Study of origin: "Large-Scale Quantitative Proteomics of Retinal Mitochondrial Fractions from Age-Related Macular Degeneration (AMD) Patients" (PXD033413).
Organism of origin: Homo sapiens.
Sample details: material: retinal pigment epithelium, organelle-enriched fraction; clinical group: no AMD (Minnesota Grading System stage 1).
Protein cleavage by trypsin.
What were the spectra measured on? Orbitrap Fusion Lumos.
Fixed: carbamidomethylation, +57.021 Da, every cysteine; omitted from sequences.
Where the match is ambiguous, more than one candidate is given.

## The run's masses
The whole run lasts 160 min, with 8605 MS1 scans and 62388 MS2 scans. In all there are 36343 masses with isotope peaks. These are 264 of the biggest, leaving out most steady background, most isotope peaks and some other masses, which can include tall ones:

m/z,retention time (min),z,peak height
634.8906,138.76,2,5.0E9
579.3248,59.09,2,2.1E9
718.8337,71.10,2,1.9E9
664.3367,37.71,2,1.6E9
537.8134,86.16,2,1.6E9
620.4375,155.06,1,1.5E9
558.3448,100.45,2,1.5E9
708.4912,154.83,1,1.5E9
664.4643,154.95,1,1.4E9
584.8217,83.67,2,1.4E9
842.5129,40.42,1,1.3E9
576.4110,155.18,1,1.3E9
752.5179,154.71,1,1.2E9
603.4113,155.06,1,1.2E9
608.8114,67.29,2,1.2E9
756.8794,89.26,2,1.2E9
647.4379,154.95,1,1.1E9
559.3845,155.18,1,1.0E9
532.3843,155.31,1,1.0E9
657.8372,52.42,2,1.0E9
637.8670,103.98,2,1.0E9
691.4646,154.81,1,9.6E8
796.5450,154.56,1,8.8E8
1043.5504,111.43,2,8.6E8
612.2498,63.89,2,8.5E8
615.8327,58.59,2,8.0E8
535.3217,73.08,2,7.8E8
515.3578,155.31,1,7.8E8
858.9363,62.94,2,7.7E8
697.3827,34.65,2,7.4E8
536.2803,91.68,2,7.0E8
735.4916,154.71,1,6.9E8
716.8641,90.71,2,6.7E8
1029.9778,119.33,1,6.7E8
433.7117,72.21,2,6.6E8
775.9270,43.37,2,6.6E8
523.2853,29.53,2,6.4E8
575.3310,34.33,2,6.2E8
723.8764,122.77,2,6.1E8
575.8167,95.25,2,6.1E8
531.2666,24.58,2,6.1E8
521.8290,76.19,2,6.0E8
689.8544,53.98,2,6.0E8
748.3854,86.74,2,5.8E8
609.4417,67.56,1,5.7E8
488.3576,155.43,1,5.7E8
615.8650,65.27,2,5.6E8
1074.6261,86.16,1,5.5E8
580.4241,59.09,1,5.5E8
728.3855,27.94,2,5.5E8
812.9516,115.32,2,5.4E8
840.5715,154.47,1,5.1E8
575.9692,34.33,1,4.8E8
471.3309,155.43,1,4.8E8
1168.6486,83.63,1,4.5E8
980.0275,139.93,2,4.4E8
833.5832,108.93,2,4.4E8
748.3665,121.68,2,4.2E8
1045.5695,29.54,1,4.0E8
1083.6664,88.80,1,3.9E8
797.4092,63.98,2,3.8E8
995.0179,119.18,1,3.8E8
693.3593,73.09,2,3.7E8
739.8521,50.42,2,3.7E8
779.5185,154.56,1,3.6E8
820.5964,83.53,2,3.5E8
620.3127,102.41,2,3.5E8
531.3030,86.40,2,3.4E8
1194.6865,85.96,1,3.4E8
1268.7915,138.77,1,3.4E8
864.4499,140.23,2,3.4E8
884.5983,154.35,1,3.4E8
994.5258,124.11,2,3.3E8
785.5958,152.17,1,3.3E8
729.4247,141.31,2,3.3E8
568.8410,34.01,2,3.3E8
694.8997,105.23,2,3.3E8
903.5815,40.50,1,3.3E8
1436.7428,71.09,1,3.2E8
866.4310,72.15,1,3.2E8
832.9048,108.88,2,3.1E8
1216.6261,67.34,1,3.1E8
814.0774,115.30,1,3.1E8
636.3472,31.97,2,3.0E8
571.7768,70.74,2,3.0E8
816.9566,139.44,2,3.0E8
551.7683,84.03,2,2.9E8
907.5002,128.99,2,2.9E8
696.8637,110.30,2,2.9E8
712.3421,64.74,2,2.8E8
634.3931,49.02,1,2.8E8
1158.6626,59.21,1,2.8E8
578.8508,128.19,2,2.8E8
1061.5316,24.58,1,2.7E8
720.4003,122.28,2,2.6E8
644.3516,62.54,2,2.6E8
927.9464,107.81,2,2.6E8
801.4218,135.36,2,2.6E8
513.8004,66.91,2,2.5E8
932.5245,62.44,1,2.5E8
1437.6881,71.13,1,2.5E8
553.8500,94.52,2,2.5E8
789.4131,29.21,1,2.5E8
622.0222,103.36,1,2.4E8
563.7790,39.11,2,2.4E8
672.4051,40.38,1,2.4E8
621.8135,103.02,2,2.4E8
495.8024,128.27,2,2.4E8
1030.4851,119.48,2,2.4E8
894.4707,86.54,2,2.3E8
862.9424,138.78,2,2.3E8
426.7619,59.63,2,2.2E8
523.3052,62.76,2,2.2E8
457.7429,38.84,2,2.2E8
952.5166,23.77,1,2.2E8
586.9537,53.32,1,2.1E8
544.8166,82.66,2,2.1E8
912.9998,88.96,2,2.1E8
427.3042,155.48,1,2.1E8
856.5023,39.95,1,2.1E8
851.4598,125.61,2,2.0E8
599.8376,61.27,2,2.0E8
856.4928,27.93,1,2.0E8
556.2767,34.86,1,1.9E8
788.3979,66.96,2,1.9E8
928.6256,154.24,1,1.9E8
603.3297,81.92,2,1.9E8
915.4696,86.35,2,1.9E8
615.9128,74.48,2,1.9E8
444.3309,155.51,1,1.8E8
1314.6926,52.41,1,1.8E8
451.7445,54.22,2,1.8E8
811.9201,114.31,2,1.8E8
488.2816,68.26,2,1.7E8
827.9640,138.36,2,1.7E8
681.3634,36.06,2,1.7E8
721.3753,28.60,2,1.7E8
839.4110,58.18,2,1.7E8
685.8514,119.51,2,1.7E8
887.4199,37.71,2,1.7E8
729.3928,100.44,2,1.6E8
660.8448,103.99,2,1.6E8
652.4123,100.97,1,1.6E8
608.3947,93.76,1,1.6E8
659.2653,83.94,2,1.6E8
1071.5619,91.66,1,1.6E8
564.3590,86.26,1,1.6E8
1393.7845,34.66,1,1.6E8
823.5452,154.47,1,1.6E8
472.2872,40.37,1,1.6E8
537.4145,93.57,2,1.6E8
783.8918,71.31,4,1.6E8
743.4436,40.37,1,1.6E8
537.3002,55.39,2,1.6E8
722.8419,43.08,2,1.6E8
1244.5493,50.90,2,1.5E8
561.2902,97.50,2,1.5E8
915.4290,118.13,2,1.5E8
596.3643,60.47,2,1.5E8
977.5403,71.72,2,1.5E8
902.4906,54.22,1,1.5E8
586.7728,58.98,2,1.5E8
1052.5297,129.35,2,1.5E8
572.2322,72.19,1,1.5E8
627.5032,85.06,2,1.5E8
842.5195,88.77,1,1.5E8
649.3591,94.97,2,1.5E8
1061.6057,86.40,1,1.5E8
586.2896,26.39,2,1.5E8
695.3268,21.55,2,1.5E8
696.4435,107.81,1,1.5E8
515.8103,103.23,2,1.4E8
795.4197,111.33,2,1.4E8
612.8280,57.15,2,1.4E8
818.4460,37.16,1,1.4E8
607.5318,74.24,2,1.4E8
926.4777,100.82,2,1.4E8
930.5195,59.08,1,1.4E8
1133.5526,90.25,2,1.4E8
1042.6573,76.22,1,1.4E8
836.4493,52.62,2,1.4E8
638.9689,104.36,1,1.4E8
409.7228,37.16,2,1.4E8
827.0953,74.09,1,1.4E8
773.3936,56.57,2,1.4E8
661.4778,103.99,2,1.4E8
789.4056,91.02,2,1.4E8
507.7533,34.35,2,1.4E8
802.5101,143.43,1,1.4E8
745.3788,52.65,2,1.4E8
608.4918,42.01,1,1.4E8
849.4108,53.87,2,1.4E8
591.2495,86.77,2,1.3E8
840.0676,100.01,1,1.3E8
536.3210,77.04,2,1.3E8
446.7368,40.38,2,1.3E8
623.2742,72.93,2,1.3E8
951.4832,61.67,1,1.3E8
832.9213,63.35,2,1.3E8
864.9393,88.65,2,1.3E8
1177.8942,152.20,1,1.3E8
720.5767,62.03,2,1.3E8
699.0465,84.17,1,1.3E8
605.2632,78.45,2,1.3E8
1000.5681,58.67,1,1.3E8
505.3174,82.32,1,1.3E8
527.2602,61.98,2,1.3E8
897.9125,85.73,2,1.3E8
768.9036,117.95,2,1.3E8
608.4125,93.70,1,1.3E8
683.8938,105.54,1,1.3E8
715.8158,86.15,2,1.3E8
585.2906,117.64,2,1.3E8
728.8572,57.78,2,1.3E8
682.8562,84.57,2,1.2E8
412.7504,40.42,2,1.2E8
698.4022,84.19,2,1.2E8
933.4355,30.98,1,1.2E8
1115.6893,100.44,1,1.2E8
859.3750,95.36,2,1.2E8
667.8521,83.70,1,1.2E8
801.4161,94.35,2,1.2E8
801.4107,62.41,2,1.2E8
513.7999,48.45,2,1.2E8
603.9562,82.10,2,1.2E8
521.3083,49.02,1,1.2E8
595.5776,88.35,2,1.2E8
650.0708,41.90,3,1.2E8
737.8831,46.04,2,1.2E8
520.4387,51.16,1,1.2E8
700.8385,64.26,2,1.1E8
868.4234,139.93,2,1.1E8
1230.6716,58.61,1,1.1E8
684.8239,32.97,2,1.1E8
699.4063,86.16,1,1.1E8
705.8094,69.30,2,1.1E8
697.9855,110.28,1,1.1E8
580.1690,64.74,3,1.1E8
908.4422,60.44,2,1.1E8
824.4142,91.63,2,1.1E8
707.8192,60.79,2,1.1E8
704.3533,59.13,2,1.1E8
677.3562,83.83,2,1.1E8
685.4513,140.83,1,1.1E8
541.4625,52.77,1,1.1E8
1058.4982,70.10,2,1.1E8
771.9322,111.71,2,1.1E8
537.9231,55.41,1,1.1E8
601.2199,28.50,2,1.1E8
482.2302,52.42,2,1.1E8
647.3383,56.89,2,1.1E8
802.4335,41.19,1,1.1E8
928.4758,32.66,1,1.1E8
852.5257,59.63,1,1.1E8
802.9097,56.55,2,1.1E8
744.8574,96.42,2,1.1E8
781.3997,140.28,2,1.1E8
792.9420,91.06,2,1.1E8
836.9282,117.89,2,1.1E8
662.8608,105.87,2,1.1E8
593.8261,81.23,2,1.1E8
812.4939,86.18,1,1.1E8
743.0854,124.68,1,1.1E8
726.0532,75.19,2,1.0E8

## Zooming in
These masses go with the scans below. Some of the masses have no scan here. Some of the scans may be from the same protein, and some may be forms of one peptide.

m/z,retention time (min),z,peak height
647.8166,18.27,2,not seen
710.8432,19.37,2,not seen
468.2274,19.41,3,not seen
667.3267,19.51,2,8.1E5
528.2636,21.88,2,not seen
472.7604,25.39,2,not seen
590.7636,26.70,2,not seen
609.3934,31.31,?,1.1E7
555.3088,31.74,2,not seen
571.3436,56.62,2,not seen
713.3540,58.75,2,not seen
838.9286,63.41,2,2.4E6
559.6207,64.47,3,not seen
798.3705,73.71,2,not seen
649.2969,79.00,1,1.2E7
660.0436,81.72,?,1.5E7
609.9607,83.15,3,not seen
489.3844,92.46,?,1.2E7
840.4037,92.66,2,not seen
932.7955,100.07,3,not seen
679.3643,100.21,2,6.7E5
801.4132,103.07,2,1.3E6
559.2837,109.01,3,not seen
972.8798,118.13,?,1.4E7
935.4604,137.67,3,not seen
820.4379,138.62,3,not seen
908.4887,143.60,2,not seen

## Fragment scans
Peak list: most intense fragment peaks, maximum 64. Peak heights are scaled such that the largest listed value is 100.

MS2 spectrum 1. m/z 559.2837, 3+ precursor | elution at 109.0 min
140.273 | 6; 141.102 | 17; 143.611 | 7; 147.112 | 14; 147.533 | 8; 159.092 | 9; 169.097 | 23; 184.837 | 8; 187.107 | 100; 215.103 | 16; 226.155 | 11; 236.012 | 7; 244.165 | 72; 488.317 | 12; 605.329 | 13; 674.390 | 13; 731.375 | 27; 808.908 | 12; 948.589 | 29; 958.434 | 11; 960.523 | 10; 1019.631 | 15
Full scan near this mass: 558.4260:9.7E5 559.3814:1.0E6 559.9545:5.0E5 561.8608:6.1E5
Proposed sequence: DVDEEKELLDFVPK, probability 0.90
From: Ankyrin-1 (ANK1, P16157)
Peak labels: 147.112 y1, 187.107 a2, 215.103 b2, 226.155 y2-H2O, 244.165 y2, 605.329 y5, 731.375 y12^2+, 958.434 b8

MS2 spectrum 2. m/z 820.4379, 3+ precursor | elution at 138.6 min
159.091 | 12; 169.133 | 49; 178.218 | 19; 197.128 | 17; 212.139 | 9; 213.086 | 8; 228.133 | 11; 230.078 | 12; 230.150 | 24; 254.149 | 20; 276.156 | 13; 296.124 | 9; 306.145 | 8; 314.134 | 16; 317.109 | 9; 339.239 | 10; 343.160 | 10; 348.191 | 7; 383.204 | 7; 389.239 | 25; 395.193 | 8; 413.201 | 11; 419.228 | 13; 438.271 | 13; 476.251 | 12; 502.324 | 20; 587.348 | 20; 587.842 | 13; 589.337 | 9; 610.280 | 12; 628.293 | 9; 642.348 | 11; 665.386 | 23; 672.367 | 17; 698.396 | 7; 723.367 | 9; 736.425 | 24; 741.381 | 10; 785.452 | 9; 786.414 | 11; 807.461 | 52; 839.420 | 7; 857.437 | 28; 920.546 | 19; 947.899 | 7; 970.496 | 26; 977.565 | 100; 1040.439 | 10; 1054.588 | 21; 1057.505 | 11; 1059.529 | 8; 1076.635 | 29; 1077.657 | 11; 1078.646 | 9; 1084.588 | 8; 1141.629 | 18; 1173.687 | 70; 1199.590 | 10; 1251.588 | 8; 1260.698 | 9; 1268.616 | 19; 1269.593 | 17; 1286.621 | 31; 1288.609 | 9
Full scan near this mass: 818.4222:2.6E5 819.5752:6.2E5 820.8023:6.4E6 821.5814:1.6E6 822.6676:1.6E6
Proposed sequence: TKPDTVGSALNDSPVGLAAYILEK, probability 0.99
From: Epoxide hydrolase 1 (EPHX1, P07099)
Peak labels: 169.133 internal PV-CO, 197.128 internal PV, 212.139 b2-H2O, 213.086 internal PD, 228.133 internal LN, 230.078 internal ND, 230.150 b2, 254.149 internal PVG, 276.156 y2, 296.124 internal PDT-H2O, 306.145 internal AAY, 314.134 internal PDT, 317.109 internal NDS, 343.160 internal LND, 348.191 internal AYI, 389.239 y3, 413.201 internal PDTV, 419.228 internal LAAY, 438.271 internal PVGLA, 502.324 y4, 587.348 y11^2+, 642.348 b6, 665.386 y5, 736.425 y6, 807.461 y7, 839.420 b9-H2O, 857.437 b9, 920.546 y8, 970.496 b20-H2O^2+, 977.565 y9, 1076.635 y10, 1173.687 y11, 1199.590 b12, 1268.616 b13-H2O, 1269.593 b13-NH3, 1286.621 b13

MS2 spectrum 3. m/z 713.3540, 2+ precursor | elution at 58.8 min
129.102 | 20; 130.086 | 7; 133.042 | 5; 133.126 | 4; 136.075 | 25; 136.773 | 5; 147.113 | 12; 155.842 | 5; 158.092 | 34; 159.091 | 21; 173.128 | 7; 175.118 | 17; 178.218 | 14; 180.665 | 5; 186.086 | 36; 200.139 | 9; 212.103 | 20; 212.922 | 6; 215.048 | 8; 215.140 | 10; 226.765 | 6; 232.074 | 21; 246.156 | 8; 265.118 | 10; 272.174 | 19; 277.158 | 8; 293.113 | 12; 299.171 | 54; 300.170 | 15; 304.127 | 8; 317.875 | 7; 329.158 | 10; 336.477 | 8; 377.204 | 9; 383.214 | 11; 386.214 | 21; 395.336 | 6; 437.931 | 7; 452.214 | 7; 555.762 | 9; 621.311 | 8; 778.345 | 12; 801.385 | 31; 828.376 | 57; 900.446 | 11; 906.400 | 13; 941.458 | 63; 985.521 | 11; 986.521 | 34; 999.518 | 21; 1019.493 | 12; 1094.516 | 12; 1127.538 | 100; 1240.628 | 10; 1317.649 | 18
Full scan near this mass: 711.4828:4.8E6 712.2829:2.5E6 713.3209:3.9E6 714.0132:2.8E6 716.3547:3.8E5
Proposed sequence: NAIWIDCGIHAR, probability 0.99
From: Carboxypeptidase B2 (CPB2, Q96IY4)
Peak labels: 133.042 immonium C(cam), 158.092 a2, 159.091 immonium W, 175.118 y1, 186.086 b2, 246.156 y2, 272.174 internal IW-CO, 299.171 b3, 300.170 internal IW, 383.214 y3, 555.762 y9-NH3^2+, 828.376 y7, 941.458 y8, 1127.538 y9, 1240.628 y10
Likely interfering peptide: EYLLQYNDPNR (2+, m/z 712.84): 293.113 b2, 386.214 y3, 778.345 y6, 906.400 y7, 1019.493 y8

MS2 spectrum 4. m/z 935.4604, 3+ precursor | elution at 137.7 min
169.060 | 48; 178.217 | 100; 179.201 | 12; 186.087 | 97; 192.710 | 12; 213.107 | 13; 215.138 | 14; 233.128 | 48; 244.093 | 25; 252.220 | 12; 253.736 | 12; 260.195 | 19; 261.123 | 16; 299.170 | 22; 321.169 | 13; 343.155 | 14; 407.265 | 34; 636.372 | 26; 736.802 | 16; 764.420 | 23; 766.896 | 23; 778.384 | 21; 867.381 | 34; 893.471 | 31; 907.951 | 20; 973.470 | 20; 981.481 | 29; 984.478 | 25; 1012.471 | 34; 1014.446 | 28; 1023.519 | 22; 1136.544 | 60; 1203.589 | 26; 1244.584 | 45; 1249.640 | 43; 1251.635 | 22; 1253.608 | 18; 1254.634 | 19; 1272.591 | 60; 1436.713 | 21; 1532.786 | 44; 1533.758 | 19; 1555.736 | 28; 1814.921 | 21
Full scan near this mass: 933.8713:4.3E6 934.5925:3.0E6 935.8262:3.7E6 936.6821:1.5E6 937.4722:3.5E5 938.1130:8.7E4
Proposed sequence: no peptide assigned

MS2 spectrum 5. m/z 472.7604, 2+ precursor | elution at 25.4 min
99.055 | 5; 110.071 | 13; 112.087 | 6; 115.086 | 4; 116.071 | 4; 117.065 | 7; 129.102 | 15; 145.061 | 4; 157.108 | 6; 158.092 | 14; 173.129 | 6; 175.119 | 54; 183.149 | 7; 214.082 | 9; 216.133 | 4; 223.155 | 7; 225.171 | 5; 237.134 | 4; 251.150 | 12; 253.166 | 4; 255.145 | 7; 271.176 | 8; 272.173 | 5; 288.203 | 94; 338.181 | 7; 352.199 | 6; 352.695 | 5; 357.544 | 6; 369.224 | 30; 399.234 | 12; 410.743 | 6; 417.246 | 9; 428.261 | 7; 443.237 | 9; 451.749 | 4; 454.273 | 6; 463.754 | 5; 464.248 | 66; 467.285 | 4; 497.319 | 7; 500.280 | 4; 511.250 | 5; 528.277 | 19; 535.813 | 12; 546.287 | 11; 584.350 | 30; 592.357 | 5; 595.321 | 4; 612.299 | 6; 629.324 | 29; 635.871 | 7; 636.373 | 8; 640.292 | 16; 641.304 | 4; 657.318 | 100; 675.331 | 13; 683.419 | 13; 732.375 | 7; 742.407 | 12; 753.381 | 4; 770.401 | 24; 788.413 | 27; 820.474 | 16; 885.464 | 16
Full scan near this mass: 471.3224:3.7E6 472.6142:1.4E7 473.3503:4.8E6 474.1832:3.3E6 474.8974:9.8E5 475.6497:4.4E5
Proposed sequence: RIEEEIR, probability 0.70; else RLEEELR, probability 0.20; else RLEEEIR, probability 0.05
The sequence fits with Ile and with Leu.
From: Plectin (PLEC, Q15149) (or a close relative)
Peak labels (top candidate): 112.087 immonium R-NH3, 157.108 y1-H2O, 158.092 y1-NH3, 175.119 y1, 253.166 b2-NH3, 271.176 y2-NH3, 288.203 y2, 399.234 b3, 417.246 y3, 463.754 parent-H2O^2+, 464.248 parent-NH3^2+, 500.280 a4, 511.250 b4-NH3, 528.277 b4, 546.287 y4, 629.324 a5, 640.292 b5-NH3, 657.318 b5, 675.331 y5, 742.407 a6, 753.381 b6-NH3, 770.401 b6, 788.413 y6

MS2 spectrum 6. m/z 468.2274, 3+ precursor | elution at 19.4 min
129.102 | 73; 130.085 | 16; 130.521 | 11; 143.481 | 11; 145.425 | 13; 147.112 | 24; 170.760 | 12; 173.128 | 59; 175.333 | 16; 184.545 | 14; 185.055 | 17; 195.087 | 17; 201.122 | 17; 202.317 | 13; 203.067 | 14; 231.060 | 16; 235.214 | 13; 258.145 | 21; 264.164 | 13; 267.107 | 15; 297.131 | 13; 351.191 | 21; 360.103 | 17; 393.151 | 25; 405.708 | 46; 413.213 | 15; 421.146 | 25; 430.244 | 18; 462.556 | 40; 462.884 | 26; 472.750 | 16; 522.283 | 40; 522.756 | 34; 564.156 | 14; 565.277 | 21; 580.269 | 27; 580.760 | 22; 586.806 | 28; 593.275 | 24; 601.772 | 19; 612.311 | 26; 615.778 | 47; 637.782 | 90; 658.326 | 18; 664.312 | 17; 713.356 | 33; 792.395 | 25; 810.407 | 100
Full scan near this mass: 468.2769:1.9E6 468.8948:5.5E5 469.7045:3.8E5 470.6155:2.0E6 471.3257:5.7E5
Proposed sequence: SLS[-18.0106]EGHPTAQHEK, probability 0.60; else SLSE[-18.0106]GHPTAQHEK, probability 0.30
The doubt is over which residue is modified.
From: Very long-chain specific acyl-CoA dehydrogenase, mitochondrial (ACADVL, P49748)
Peak labels (top candidate): 129.102 y1-H2O, 130.085 y1-NH3, 147.112 y1, 173.128 a2, 201.122 b2, 258.145 y2-H2O, 393.151 internal S[-18.0106]EGH, 405.708 y7^2+, 413.213 y3, 462.556 parent-NH3^3+, 612.311 y5, 658.326 y12^2+, 713.356 y6, 792.395 y7-H2O, 810.407 y7

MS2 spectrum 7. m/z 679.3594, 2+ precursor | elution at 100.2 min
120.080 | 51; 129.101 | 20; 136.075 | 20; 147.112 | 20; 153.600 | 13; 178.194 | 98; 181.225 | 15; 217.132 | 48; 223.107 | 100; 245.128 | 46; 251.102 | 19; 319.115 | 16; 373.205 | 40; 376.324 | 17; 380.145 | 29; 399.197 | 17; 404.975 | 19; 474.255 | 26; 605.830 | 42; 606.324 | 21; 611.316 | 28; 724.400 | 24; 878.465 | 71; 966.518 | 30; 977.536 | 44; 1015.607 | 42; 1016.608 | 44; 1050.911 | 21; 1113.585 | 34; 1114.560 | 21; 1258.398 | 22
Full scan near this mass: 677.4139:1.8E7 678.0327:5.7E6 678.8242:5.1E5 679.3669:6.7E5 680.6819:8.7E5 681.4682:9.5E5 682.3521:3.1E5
Proposed sequence: FPFELLHTPEK, probability 0.99
From: Epoxide hydrolase 1 (EPHX1, P07099)
Peak labels: 120.080 immonium F, 129.101 y1-H2O, 147.112 y1, 217.132 a2, 245.128 b2, 373.205 y3, 474.255 y4, 605.830 y10^2+, 611.316 y5, 724.400 y6, 966.518 y8, 1113.585 y9

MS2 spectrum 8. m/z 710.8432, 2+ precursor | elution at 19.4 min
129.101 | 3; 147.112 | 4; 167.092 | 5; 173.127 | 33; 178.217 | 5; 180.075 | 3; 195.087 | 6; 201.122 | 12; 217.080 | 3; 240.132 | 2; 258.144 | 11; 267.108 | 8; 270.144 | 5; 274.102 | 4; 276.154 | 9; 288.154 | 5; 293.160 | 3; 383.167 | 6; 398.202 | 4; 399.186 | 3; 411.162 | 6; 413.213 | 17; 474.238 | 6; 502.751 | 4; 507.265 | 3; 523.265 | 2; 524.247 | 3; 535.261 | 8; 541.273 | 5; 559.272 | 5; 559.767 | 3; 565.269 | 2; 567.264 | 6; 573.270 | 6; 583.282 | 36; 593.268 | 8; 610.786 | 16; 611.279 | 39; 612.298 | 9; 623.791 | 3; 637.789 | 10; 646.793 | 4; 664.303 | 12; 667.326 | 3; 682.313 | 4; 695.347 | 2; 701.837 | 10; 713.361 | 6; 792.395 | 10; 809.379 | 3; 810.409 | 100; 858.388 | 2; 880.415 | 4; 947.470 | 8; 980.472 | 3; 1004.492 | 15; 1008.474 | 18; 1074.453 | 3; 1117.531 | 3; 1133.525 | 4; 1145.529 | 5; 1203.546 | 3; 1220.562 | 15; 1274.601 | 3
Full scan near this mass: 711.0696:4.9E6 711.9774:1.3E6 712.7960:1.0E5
Proposed sequence: SLSEGHPTAQHEK, probability 0.99
From: Very long-chain specific acyl-CoA dehydrogenase, mitochondrial (ACADVL, P49748)
Peak labels: 129.101 y1-H2O, 147.112 y1, 167.092 internal GH-CO, 173.127 a2, 195.087 internal GH, 201.122 b2, 217.080 internal SE, 258.144 y2-H2O, 267.108 internal HE, 270.144 b3-H2O, 274.102 internal SEG, 276.154 y2, 288.154 b3, 398.202 internal PTAQ, 399.186 b4-H2O, 411.162 internal SEGH, 413.213 y3, 474.238 y8^2+, 502.751 y9^2+, 523.265 y4-H2O, 524.247 y4-NH3, 535.261 internal PTAQH, 541.273 y4, 567.264 y10^2+, 573.270 b11^2+, 583.282 a6, 593.268 b6-H2O, 610.786 y11^2+, 611.279 b6, 637.789 b12^2+, 664.303 internal PTAQHE, 667.326 y12^2+, 695.347 y6-H2O, 701.837 parent-H2O^2+, 713.361 y6, 792.395 y7-H2O, 809.379 b8, 810.409 y7, 880.415 b9, 947.470 y8, 980.472 a10, 1004.492 y9, 1008.474 b10, 1117.531 a11, 1133.525 y10, 1145.529 b11, 1203.546 y11-NH3, 1220.562 y11

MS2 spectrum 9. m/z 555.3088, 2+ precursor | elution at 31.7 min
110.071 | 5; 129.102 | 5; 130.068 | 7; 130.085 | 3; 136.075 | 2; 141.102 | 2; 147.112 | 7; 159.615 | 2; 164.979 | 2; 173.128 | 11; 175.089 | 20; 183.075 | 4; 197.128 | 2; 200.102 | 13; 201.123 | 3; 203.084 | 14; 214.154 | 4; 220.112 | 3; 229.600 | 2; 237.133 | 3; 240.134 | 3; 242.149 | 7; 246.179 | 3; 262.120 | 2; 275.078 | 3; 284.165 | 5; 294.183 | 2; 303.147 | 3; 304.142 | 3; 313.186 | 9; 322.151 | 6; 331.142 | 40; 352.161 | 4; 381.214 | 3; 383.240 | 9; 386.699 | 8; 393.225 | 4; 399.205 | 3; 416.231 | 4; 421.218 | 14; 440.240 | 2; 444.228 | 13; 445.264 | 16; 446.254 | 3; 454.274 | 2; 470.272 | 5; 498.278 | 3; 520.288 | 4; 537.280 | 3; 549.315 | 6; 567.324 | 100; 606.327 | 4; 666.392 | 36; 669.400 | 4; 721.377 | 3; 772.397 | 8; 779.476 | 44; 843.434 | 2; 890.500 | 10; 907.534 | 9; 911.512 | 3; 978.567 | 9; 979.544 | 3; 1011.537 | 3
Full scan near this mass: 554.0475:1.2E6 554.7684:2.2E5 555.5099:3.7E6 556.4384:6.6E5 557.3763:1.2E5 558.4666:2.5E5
Proposed sequence: MAQLVPSHVK, probability 0.99
From: Epoxide hydrolase 1 (EPHX1, P07099)
Peak labels: 110.071 immonium H, 129.102 y1-H2O, 130.085 y1-NH3, 147.112 y1, 175.089 a2, 197.128 internal VP, 200.102 internal AQ, 203.084 b2, 214.154 internal QL-CO, 237.133 internal HV, 242.149 internal QL, 246.179 y2, 284.165 y5^2+, 303.147 a3, 304.142 internal PSH-H2O, 313.186 internal AQL, 322.151 internal PSH, 331.142 b3, 383.240 y3, 416.231 a4, 421.218 internal VPSH, 444.228 b4, 445.264 y8-H2O^2+, 454.274 y8^2+, 470.272 y4, 549.315 y5-H2O, 567.324 y5, 666.392 y6, 779.476 y7, 890.500 y8-NH3, 907.534 y8, 978.567 y9

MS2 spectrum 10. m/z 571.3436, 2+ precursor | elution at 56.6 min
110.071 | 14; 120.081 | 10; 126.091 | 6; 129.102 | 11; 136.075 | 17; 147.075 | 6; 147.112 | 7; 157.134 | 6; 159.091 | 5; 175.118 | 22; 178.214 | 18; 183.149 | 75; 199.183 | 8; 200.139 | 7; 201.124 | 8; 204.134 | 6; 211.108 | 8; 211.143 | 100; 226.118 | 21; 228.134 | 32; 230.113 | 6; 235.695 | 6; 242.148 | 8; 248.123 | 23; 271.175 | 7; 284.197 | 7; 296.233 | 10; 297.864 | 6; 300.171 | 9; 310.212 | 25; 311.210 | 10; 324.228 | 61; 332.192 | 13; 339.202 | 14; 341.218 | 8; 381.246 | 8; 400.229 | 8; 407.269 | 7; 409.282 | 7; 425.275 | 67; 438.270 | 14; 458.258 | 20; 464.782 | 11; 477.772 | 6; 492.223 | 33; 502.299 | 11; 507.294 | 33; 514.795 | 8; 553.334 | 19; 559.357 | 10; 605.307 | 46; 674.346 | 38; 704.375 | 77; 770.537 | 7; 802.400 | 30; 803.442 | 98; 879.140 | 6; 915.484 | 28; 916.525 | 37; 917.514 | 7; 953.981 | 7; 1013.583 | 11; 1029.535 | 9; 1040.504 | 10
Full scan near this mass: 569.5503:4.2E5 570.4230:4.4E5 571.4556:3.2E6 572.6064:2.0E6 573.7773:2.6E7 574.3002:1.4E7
Proposed sequence: VPLKVIESEK, probability 0.95
From: Formin-1 (FMN1, Q68DA7)
Peak labels: 129.102 y1-H2O, 147.112 y1, 310.212 b3, 381.246 b7-H2O^2+, 492.223 y4, 605.307 y5, 704.375 y6

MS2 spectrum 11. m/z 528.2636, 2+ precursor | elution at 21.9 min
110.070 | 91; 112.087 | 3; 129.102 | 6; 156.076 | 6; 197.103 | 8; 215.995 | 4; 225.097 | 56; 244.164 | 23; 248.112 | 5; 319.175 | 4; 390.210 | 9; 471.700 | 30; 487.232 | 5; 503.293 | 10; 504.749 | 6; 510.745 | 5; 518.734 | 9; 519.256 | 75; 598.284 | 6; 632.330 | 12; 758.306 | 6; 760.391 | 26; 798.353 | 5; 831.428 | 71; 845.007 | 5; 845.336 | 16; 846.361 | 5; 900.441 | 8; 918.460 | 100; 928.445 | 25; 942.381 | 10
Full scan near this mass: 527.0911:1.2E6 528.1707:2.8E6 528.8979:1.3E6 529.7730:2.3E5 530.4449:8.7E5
Proposed sequence: HSAQELAGSR, probability 0.99
From: Hydroxymethylglutaryl-CoA synthase, mitochondrial (HMGCS2, P54868)
Peak labels: 110.070 immonium H, 112.087 immonium R-NH3, 197.103 a2, 225.097 b2, 319.175 y3, 390.210 y4, 503.293 y5, 519.256 parent-H2O^2+, 632.330 y6, 760.391 y7, 831.428 y8, 900.441 y9-H2O, 918.460 y9

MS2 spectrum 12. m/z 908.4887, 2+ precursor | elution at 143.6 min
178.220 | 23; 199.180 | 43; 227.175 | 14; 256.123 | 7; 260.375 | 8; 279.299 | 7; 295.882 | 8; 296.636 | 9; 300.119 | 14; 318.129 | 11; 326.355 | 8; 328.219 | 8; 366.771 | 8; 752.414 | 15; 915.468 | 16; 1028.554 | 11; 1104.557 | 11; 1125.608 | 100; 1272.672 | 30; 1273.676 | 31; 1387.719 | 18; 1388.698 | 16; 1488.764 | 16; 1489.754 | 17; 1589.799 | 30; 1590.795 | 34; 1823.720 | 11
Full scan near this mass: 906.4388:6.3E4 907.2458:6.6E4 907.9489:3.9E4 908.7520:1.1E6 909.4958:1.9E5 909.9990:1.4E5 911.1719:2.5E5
Proposed sequence: IITTDFPLYFVIMSR, probability 0.99
From: Ankyrin-1 (ANK1, P16157)
Peak labels: 199.180 a2, 227.175 b2, 300.119 internal TTD-H2O, 318.129 internal TTD, 328.219 b3, 752.414 y6, 915.468 y7, 1028.554 y8, 1125.608 y9, 1272.672 y10, 1273.676 y10 isotope, 1387.719 y11, 1488.764 y12, 1589.799 y13, 1590.795 y13 isotope

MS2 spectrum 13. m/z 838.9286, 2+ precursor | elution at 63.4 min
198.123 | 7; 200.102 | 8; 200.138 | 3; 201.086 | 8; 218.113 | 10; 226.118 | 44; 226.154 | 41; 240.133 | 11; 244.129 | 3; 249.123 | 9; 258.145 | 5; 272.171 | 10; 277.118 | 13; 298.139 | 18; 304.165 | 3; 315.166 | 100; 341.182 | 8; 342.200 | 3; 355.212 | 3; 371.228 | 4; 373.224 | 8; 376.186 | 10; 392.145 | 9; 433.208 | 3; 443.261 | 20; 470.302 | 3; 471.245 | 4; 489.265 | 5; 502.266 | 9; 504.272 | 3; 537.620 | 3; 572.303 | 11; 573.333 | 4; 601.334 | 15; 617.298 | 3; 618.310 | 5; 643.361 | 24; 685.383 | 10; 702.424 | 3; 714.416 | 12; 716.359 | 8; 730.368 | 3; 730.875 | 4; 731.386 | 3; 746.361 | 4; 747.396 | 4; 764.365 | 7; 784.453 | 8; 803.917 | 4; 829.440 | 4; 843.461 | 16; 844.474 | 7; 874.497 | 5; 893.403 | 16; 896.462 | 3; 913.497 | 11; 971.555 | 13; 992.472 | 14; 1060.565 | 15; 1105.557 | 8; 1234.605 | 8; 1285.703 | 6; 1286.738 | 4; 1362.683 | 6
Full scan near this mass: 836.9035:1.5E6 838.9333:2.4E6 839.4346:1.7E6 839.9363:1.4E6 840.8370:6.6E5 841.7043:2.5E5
Proposed sequence: FEDPKFEVIEKPQA, probability 0.99
From: ATP synthase peripheral stalk subunit F6, mitochondrial (ATP5PF, P18859)
Peak labels: 198.123 internal PQ-CO, 200.102 y2-H2O, 201.086 y2-NH3, 218.113 y2, 226.118 internal PQ, 226.154 internal PK, 240.133 internal EK-H2O, 249.123 a2, 258.145 internal EK, 277.118 b2, 298.139 y3-NH3, 315.166 y3, 341.182 internal DPK, 342.200 internal EVI, 371.228 internal IEK, 373.224 internal PKF, 376.186 internal FEV, 392.145 b3, 443.261 y4, 471.245 internal EVIE, 502.266 internal PKFE, 572.303 y5, 601.334 internal PKFEV, 617.298 b5, 643.361 y11^2+, 685.383 y6, 714.416 internal PKFEVI, 730.368 b12^2+, 730.875 b12^2+ isotope, 764.365 b6, 784.453 y7, 893.403 b7, 896.462 y8-NH3, 913.497 y8, 992.472 b8, 1060.565 y9, 1105.557 b9, 1234.605 b10, 1285.703 y11, 1362.683 b11

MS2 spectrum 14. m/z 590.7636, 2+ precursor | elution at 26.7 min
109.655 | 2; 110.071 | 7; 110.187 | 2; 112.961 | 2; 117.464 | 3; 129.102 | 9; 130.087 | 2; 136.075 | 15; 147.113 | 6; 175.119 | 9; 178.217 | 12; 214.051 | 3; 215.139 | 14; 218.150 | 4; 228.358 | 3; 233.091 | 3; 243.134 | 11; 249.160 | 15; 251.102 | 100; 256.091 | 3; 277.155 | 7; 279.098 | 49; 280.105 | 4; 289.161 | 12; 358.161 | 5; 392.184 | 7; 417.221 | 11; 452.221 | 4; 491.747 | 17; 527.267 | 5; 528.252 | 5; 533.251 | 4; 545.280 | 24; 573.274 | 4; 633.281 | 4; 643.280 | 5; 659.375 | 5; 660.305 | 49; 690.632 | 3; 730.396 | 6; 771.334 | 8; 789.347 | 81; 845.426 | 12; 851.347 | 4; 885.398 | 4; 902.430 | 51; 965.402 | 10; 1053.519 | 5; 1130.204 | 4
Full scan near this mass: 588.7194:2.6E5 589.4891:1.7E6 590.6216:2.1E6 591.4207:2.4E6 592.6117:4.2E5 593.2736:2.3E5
Proposed sequence: DYLEDQQGGR, probability 0.99
From: Squalene synthase (FDFT1, P37268)
Peak labels: 136.075 immonium Y, 175.119 y1, 215.139 internal LE-CO, 243.134 internal LE, 249.160 internal YL-CO, 251.102 a2, 277.155 internal YL, 279.098 b2, 289.161 y3, 358.161 internal LED, 392.184 b3, 417.221 y4, 528.252 y5-NH3, 533.251 y9^2+, 545.280 y5, 643.280 y6-NH3, 660.305 y6, 771.334 y7-H2O, 789.347 y7, 885.398 y8-NH3, 902.430 y8
Likely interfering peptide: KAHDNWLAAR (2+, m/z 591.31): 452.221 b4, 730.396 y6, 845.426 y7, 1053.519 y9

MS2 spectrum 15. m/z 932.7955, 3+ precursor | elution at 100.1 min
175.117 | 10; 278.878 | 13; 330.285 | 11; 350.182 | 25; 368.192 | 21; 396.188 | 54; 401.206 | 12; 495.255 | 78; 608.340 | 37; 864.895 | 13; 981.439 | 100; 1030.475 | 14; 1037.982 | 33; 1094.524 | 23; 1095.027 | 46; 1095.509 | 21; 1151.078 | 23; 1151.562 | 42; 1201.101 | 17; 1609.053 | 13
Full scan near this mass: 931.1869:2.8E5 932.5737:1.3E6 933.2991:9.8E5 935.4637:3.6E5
Proposed sequence: no reliable match

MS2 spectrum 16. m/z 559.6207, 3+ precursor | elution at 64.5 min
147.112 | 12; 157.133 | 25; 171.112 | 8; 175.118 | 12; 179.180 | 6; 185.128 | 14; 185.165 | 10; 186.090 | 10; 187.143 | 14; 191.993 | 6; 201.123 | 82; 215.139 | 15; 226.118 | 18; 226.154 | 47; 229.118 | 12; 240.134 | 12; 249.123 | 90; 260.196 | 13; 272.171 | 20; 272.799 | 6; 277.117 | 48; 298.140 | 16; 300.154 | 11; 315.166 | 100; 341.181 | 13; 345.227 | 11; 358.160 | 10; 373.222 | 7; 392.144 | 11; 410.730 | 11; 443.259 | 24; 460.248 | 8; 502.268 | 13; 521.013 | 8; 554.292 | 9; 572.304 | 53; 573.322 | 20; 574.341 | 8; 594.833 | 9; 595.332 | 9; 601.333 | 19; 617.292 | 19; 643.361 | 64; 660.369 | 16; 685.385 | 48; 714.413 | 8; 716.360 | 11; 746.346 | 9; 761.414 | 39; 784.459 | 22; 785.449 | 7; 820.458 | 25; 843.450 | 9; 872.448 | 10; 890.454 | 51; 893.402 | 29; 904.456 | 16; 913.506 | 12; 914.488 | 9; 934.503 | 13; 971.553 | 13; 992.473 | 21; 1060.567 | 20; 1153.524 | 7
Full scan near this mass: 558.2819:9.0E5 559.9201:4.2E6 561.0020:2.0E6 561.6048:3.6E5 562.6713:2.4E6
Same neutral mass as scan 13, at another charge. Shared peaks include scan 13's y3, y4, y5, y6, y7, y8, y9 and y11^2+.
Proposed sequence: FEDPKFEVIEKPQA, probability 0.99
From: ATP synthase peripheral stalk subunit F6, mitochondrial (ATP5PF, P18859)
Peak labels: 201.123 internal EV-CO, 226.118 internal PQ, 226.154 internal PK, 229.118 internal EV, 249.123 a2, 277.117 b2, 298.140 y3-NH3, 315.166 y3, 341.181 internal DPK, 373.222 internal PKF, 392.144 b3, 443.259 y4, 502.268 internal PKFE, 554.292 y5-H2O, 572.304 y5, 594.833 y10^2+, 595.332 y10^2+ isotope, 601.333 internal PKFEV, 617.292 b5, 643.361 y11^2+, 685.385 y6, 714.413 internal PKFEVI, 746.346 b6-H2O, 784.459 y7, 893.402 b7, 913.506 y8, 992.473 b8, 1060.567 y9

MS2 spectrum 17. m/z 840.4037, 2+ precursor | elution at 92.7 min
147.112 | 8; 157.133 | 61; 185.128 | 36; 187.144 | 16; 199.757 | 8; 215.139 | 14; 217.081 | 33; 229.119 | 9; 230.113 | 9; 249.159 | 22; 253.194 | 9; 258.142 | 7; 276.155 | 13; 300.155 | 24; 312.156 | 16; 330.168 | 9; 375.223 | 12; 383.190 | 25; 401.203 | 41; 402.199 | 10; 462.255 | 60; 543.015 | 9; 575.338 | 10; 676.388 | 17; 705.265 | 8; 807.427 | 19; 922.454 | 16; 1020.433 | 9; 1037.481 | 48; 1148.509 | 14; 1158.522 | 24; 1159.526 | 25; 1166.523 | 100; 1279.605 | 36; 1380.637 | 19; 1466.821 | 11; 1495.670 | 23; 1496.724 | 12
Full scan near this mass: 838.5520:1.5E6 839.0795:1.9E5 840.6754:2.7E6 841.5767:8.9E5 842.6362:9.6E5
Proposed sequence: ALDTLEDDMTISVEK, probability 0.99
From: Squalene synthase (FDFT1, P37268)
Peak labels: 147.112 y1, 157.133 a2, 185.128 b2, 187.144 internal TL-CO, 215.139 internal TL, 217.081 internal DT, 229.119 internal LD, 258.142 y2-H2O, 276.155 y2, 300.155 b3, 312.156 internal LDT-H2O, 330.168 internal LDT, 375.223 y3, 383.190 b4-H2O, 401.203 b4, 462.255 y4, 575.338 y5, 676.388 y6, 807.427 y7, 922.454 y8, 1037.481 y9, 1148.509 y10-H2O, 1166.523 y10, 1279.605 y11, 1495.670 y13

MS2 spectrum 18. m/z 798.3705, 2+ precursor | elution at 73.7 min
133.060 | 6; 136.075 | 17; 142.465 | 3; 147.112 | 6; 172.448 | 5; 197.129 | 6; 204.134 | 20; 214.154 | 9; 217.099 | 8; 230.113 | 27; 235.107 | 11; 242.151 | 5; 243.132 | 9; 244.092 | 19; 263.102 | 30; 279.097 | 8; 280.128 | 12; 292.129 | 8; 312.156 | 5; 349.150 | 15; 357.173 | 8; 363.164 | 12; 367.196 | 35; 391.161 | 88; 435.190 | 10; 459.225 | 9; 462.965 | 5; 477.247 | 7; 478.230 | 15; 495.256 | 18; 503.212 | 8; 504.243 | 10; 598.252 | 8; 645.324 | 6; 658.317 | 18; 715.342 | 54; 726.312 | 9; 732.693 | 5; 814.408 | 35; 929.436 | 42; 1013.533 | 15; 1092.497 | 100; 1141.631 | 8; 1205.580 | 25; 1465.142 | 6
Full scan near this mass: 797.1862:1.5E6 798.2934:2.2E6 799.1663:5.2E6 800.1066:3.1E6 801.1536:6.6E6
Proposed sequence: FDQIYDVGYQYGK, probability 0.99
From: Patatin-like phospholipase domain-containing protein 6 (PNPLA6, Q8IY17)
Peak labels: 136.075 immonium Y, 147.112 y1, 204.134 y2, 214.154 internal QI-CO, 235.107 a2, 242.151 internal QI, 244.092 internal DQ, 263.102 b2, 279.097 internal YD, 292.129 internal YQ, 349.150 internal GYQ, 357.173 internal DQI, 363.164 a3, 367.196 y3, 391.161 b3, 477.247 y4-H2O, 478.230 y4-NH3, 495.256 y4, 504.243 b4, 658.317 y5, 715.342 y6, 814.408 y7, 929.436 y8, 1092.497 y9, 1205.580 y10

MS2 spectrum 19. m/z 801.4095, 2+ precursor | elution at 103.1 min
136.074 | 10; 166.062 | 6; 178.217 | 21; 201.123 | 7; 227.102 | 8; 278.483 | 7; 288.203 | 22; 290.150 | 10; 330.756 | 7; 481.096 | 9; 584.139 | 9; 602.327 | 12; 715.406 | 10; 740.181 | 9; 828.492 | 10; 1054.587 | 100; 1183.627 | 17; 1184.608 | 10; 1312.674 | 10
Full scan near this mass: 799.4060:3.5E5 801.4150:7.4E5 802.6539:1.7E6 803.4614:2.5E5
Proposed sequence: AAFEEPELLAQDIR, probability 0.99
From: Epoxide hydrolase 1 (EPHX1, P07099)
Peak labels: 227.102 internal EP, 288.203 y2, 290.150 b3, 602.327 y5, 715.406 y6, 828.492 y7, 1054.587 y9, 1183.627 y10, 1312.674 y11

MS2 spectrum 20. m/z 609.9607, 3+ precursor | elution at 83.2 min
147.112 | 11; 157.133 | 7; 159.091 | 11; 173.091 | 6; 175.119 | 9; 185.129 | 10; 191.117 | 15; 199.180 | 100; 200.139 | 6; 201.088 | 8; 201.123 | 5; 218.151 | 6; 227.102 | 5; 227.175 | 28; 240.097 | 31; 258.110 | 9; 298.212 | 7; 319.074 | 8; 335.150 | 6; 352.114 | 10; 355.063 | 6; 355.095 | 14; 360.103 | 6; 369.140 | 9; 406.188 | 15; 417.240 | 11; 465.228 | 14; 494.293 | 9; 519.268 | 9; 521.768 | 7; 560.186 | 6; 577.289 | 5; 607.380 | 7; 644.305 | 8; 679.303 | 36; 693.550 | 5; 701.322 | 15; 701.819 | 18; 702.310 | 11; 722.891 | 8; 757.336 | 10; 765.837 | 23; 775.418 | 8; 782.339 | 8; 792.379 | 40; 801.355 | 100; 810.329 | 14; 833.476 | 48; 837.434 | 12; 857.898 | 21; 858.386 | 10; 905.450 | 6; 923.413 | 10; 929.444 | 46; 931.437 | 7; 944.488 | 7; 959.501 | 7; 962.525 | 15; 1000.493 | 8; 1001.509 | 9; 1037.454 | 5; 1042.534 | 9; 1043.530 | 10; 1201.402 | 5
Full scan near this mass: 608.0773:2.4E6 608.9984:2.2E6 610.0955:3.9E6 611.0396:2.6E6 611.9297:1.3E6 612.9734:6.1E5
Proposed sequence: LLAEDDELHLCLACR, probability 0.99
From: 3-keto-steroid reductase/17-beta-hydroxysteroid dehydrogenase 7 (HSD17B7, P56937)
Peak labels: 157.133 internal LA-CO, 173.091 internal AE-CO, 175.119 y1, 185.129 internal LA, 199.180 a2, 201.088 internal AE, 227.175 b2, 298.212 b3, 335.150 y2, 360.103 internal EDD, 406.188 y3, 465.228 y7^2+, 519.268 y4, 521.768 y8^2+, 577.289 y9-H2O^2+, 679.303 y5, 701.322 y11^2+, 701.819 y11^2+ isotope, 765.837 y12^2+, 792.379 y6, 801.355 y13^2+, 857.898 y14^2+, 929.444 y7, 1042.534 y8, 1043.530 y8 isotope

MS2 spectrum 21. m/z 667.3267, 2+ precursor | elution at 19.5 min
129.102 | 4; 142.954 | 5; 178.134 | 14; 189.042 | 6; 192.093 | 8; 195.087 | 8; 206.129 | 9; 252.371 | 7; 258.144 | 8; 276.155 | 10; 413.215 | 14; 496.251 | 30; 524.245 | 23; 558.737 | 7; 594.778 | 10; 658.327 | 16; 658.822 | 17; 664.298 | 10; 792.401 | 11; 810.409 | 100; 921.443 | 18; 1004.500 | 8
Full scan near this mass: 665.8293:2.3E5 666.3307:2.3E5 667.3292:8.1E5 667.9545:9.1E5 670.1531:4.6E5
Relative to scan 8, the neutral mass is about 87.03 Da lighter. Shared peaks include scan 8's y2, y3, y7 and y9. Shifted by that mass: that scan's b6 to 524.245 (b5 here), b10 to 921.443 (b9 here).
Proposed sequence: LSEGHPTAQHEK, probability 0.85
From: Very long-chain specific acyl-CoA dehydrogenase, mitochondrial (ACADVL, P49748)
Peak labels: 129.102 y1-H2O, 195.087 internal GH, 258.144 y2-H2O, 276.155 y2, 413.215 y3, 496.251 a5, 524.245 b5, 658.327 parent-H2O^2+, 658.822 parent-NH3^2+, 792.401 y7-H2O, 810.409 y7, 921.443 b9, 1004.500 y9

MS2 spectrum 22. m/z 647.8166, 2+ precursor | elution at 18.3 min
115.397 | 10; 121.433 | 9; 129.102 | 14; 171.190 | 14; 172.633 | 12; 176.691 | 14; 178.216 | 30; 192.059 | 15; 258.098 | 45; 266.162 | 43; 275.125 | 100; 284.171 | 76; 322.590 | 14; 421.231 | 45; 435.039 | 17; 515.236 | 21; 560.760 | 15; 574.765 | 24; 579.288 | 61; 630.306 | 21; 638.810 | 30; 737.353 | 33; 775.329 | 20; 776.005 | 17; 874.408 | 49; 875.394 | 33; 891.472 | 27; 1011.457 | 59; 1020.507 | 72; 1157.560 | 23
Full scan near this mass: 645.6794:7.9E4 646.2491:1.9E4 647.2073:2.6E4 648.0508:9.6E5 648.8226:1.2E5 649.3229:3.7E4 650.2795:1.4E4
Proposed sequence: HHEEEIVHHK, probability 0.99
From: ATPase inhibitor, mitochondrial (ATP5IF1, Q9UII2)
Peak labels: 129.102 y1-H2O, 266.162 y2-H2O, 275.125 b2, 284.171 y2, 421.231 y3, 574.765 b9^2+, 579.288 y9^2+, 638.810 parent-H2O^2+, 775.329 b6, 874.408 b7, 891.472 y7, 1011.457 b8, 1020.507 y8, 1157.560 y9

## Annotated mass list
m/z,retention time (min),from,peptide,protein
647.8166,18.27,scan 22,HHEEEIVHHK,ATP5IF1
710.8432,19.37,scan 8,SLSEGHPTAQHEK,ACADVL
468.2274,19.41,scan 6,SLS[-18.0106]EGHPTAQHEK (site uncertain),ACADVL
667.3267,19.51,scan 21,LSEGHPTAQHEK,ACADVL
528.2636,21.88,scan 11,HSAQELAGSR,HMGCS2
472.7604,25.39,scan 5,RIEEEIR (I or L uncertain),PLEC (or a close relative)
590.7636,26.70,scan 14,DYLEDQQGGR,FDFT1
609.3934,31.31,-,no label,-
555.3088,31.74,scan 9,MAQLVPSHVK,EPHX1
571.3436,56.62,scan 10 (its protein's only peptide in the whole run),VPLKVIESEK,FMN1 (rests on one peptide)
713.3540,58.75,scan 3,NAIWIDCGIHAR,CPB2
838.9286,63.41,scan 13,FEDPKFEVIEKPQA,ATP5PF
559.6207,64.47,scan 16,FEDPKFEVIEKPQA,ATP5PF
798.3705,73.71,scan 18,FDQIYDVGYQYGK,PNPLA6
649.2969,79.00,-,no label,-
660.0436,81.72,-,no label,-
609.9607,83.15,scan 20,LLAEDDELHLCLACR,HSD17B7
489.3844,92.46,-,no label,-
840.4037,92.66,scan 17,ALDTLEDDMTISVEK,FDFT1
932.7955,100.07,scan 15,no label,-
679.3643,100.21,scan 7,FPFELLHTPEK,EPHX1
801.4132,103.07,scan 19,AAFEEPELLAQDIR,EPHX1
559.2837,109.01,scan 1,DVDEEKELLDFVPK,ANK1
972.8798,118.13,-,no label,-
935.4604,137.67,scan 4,no label,-
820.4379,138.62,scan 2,TKPDTVGSALNDSPVGLAAYILEK,EPHX1
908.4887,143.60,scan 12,IITTDFPLYFVIMSR,ANK1

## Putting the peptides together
- Scans 1 and 12: 2 peptides of Ankyrin-1 (ANK1, P16157). These scans cover residues 836-849 and 1054-1068 of its 1881 residues.
- Scans 2, 7, 9 and 19: 4 peptides of Epoxide hydrolase 1 (EPHX1, P07099). These scans cover residues 235-244, 305-328, 401-411 and 433-446 of its 455 residues.
- Scans 6, 8 and 21: 2 peptides of Very long-chain specific acyl-CoA dehydrogenase, mitochondrial (ACADVL, P49748). These scans cover residues 588-600 of its 655 residues.
- Scans 14 and 17: 2 peptides of Squalene synthase (FDFT1, P37268). These scans cover residues 78-92 and 219-228 of its 417 residues.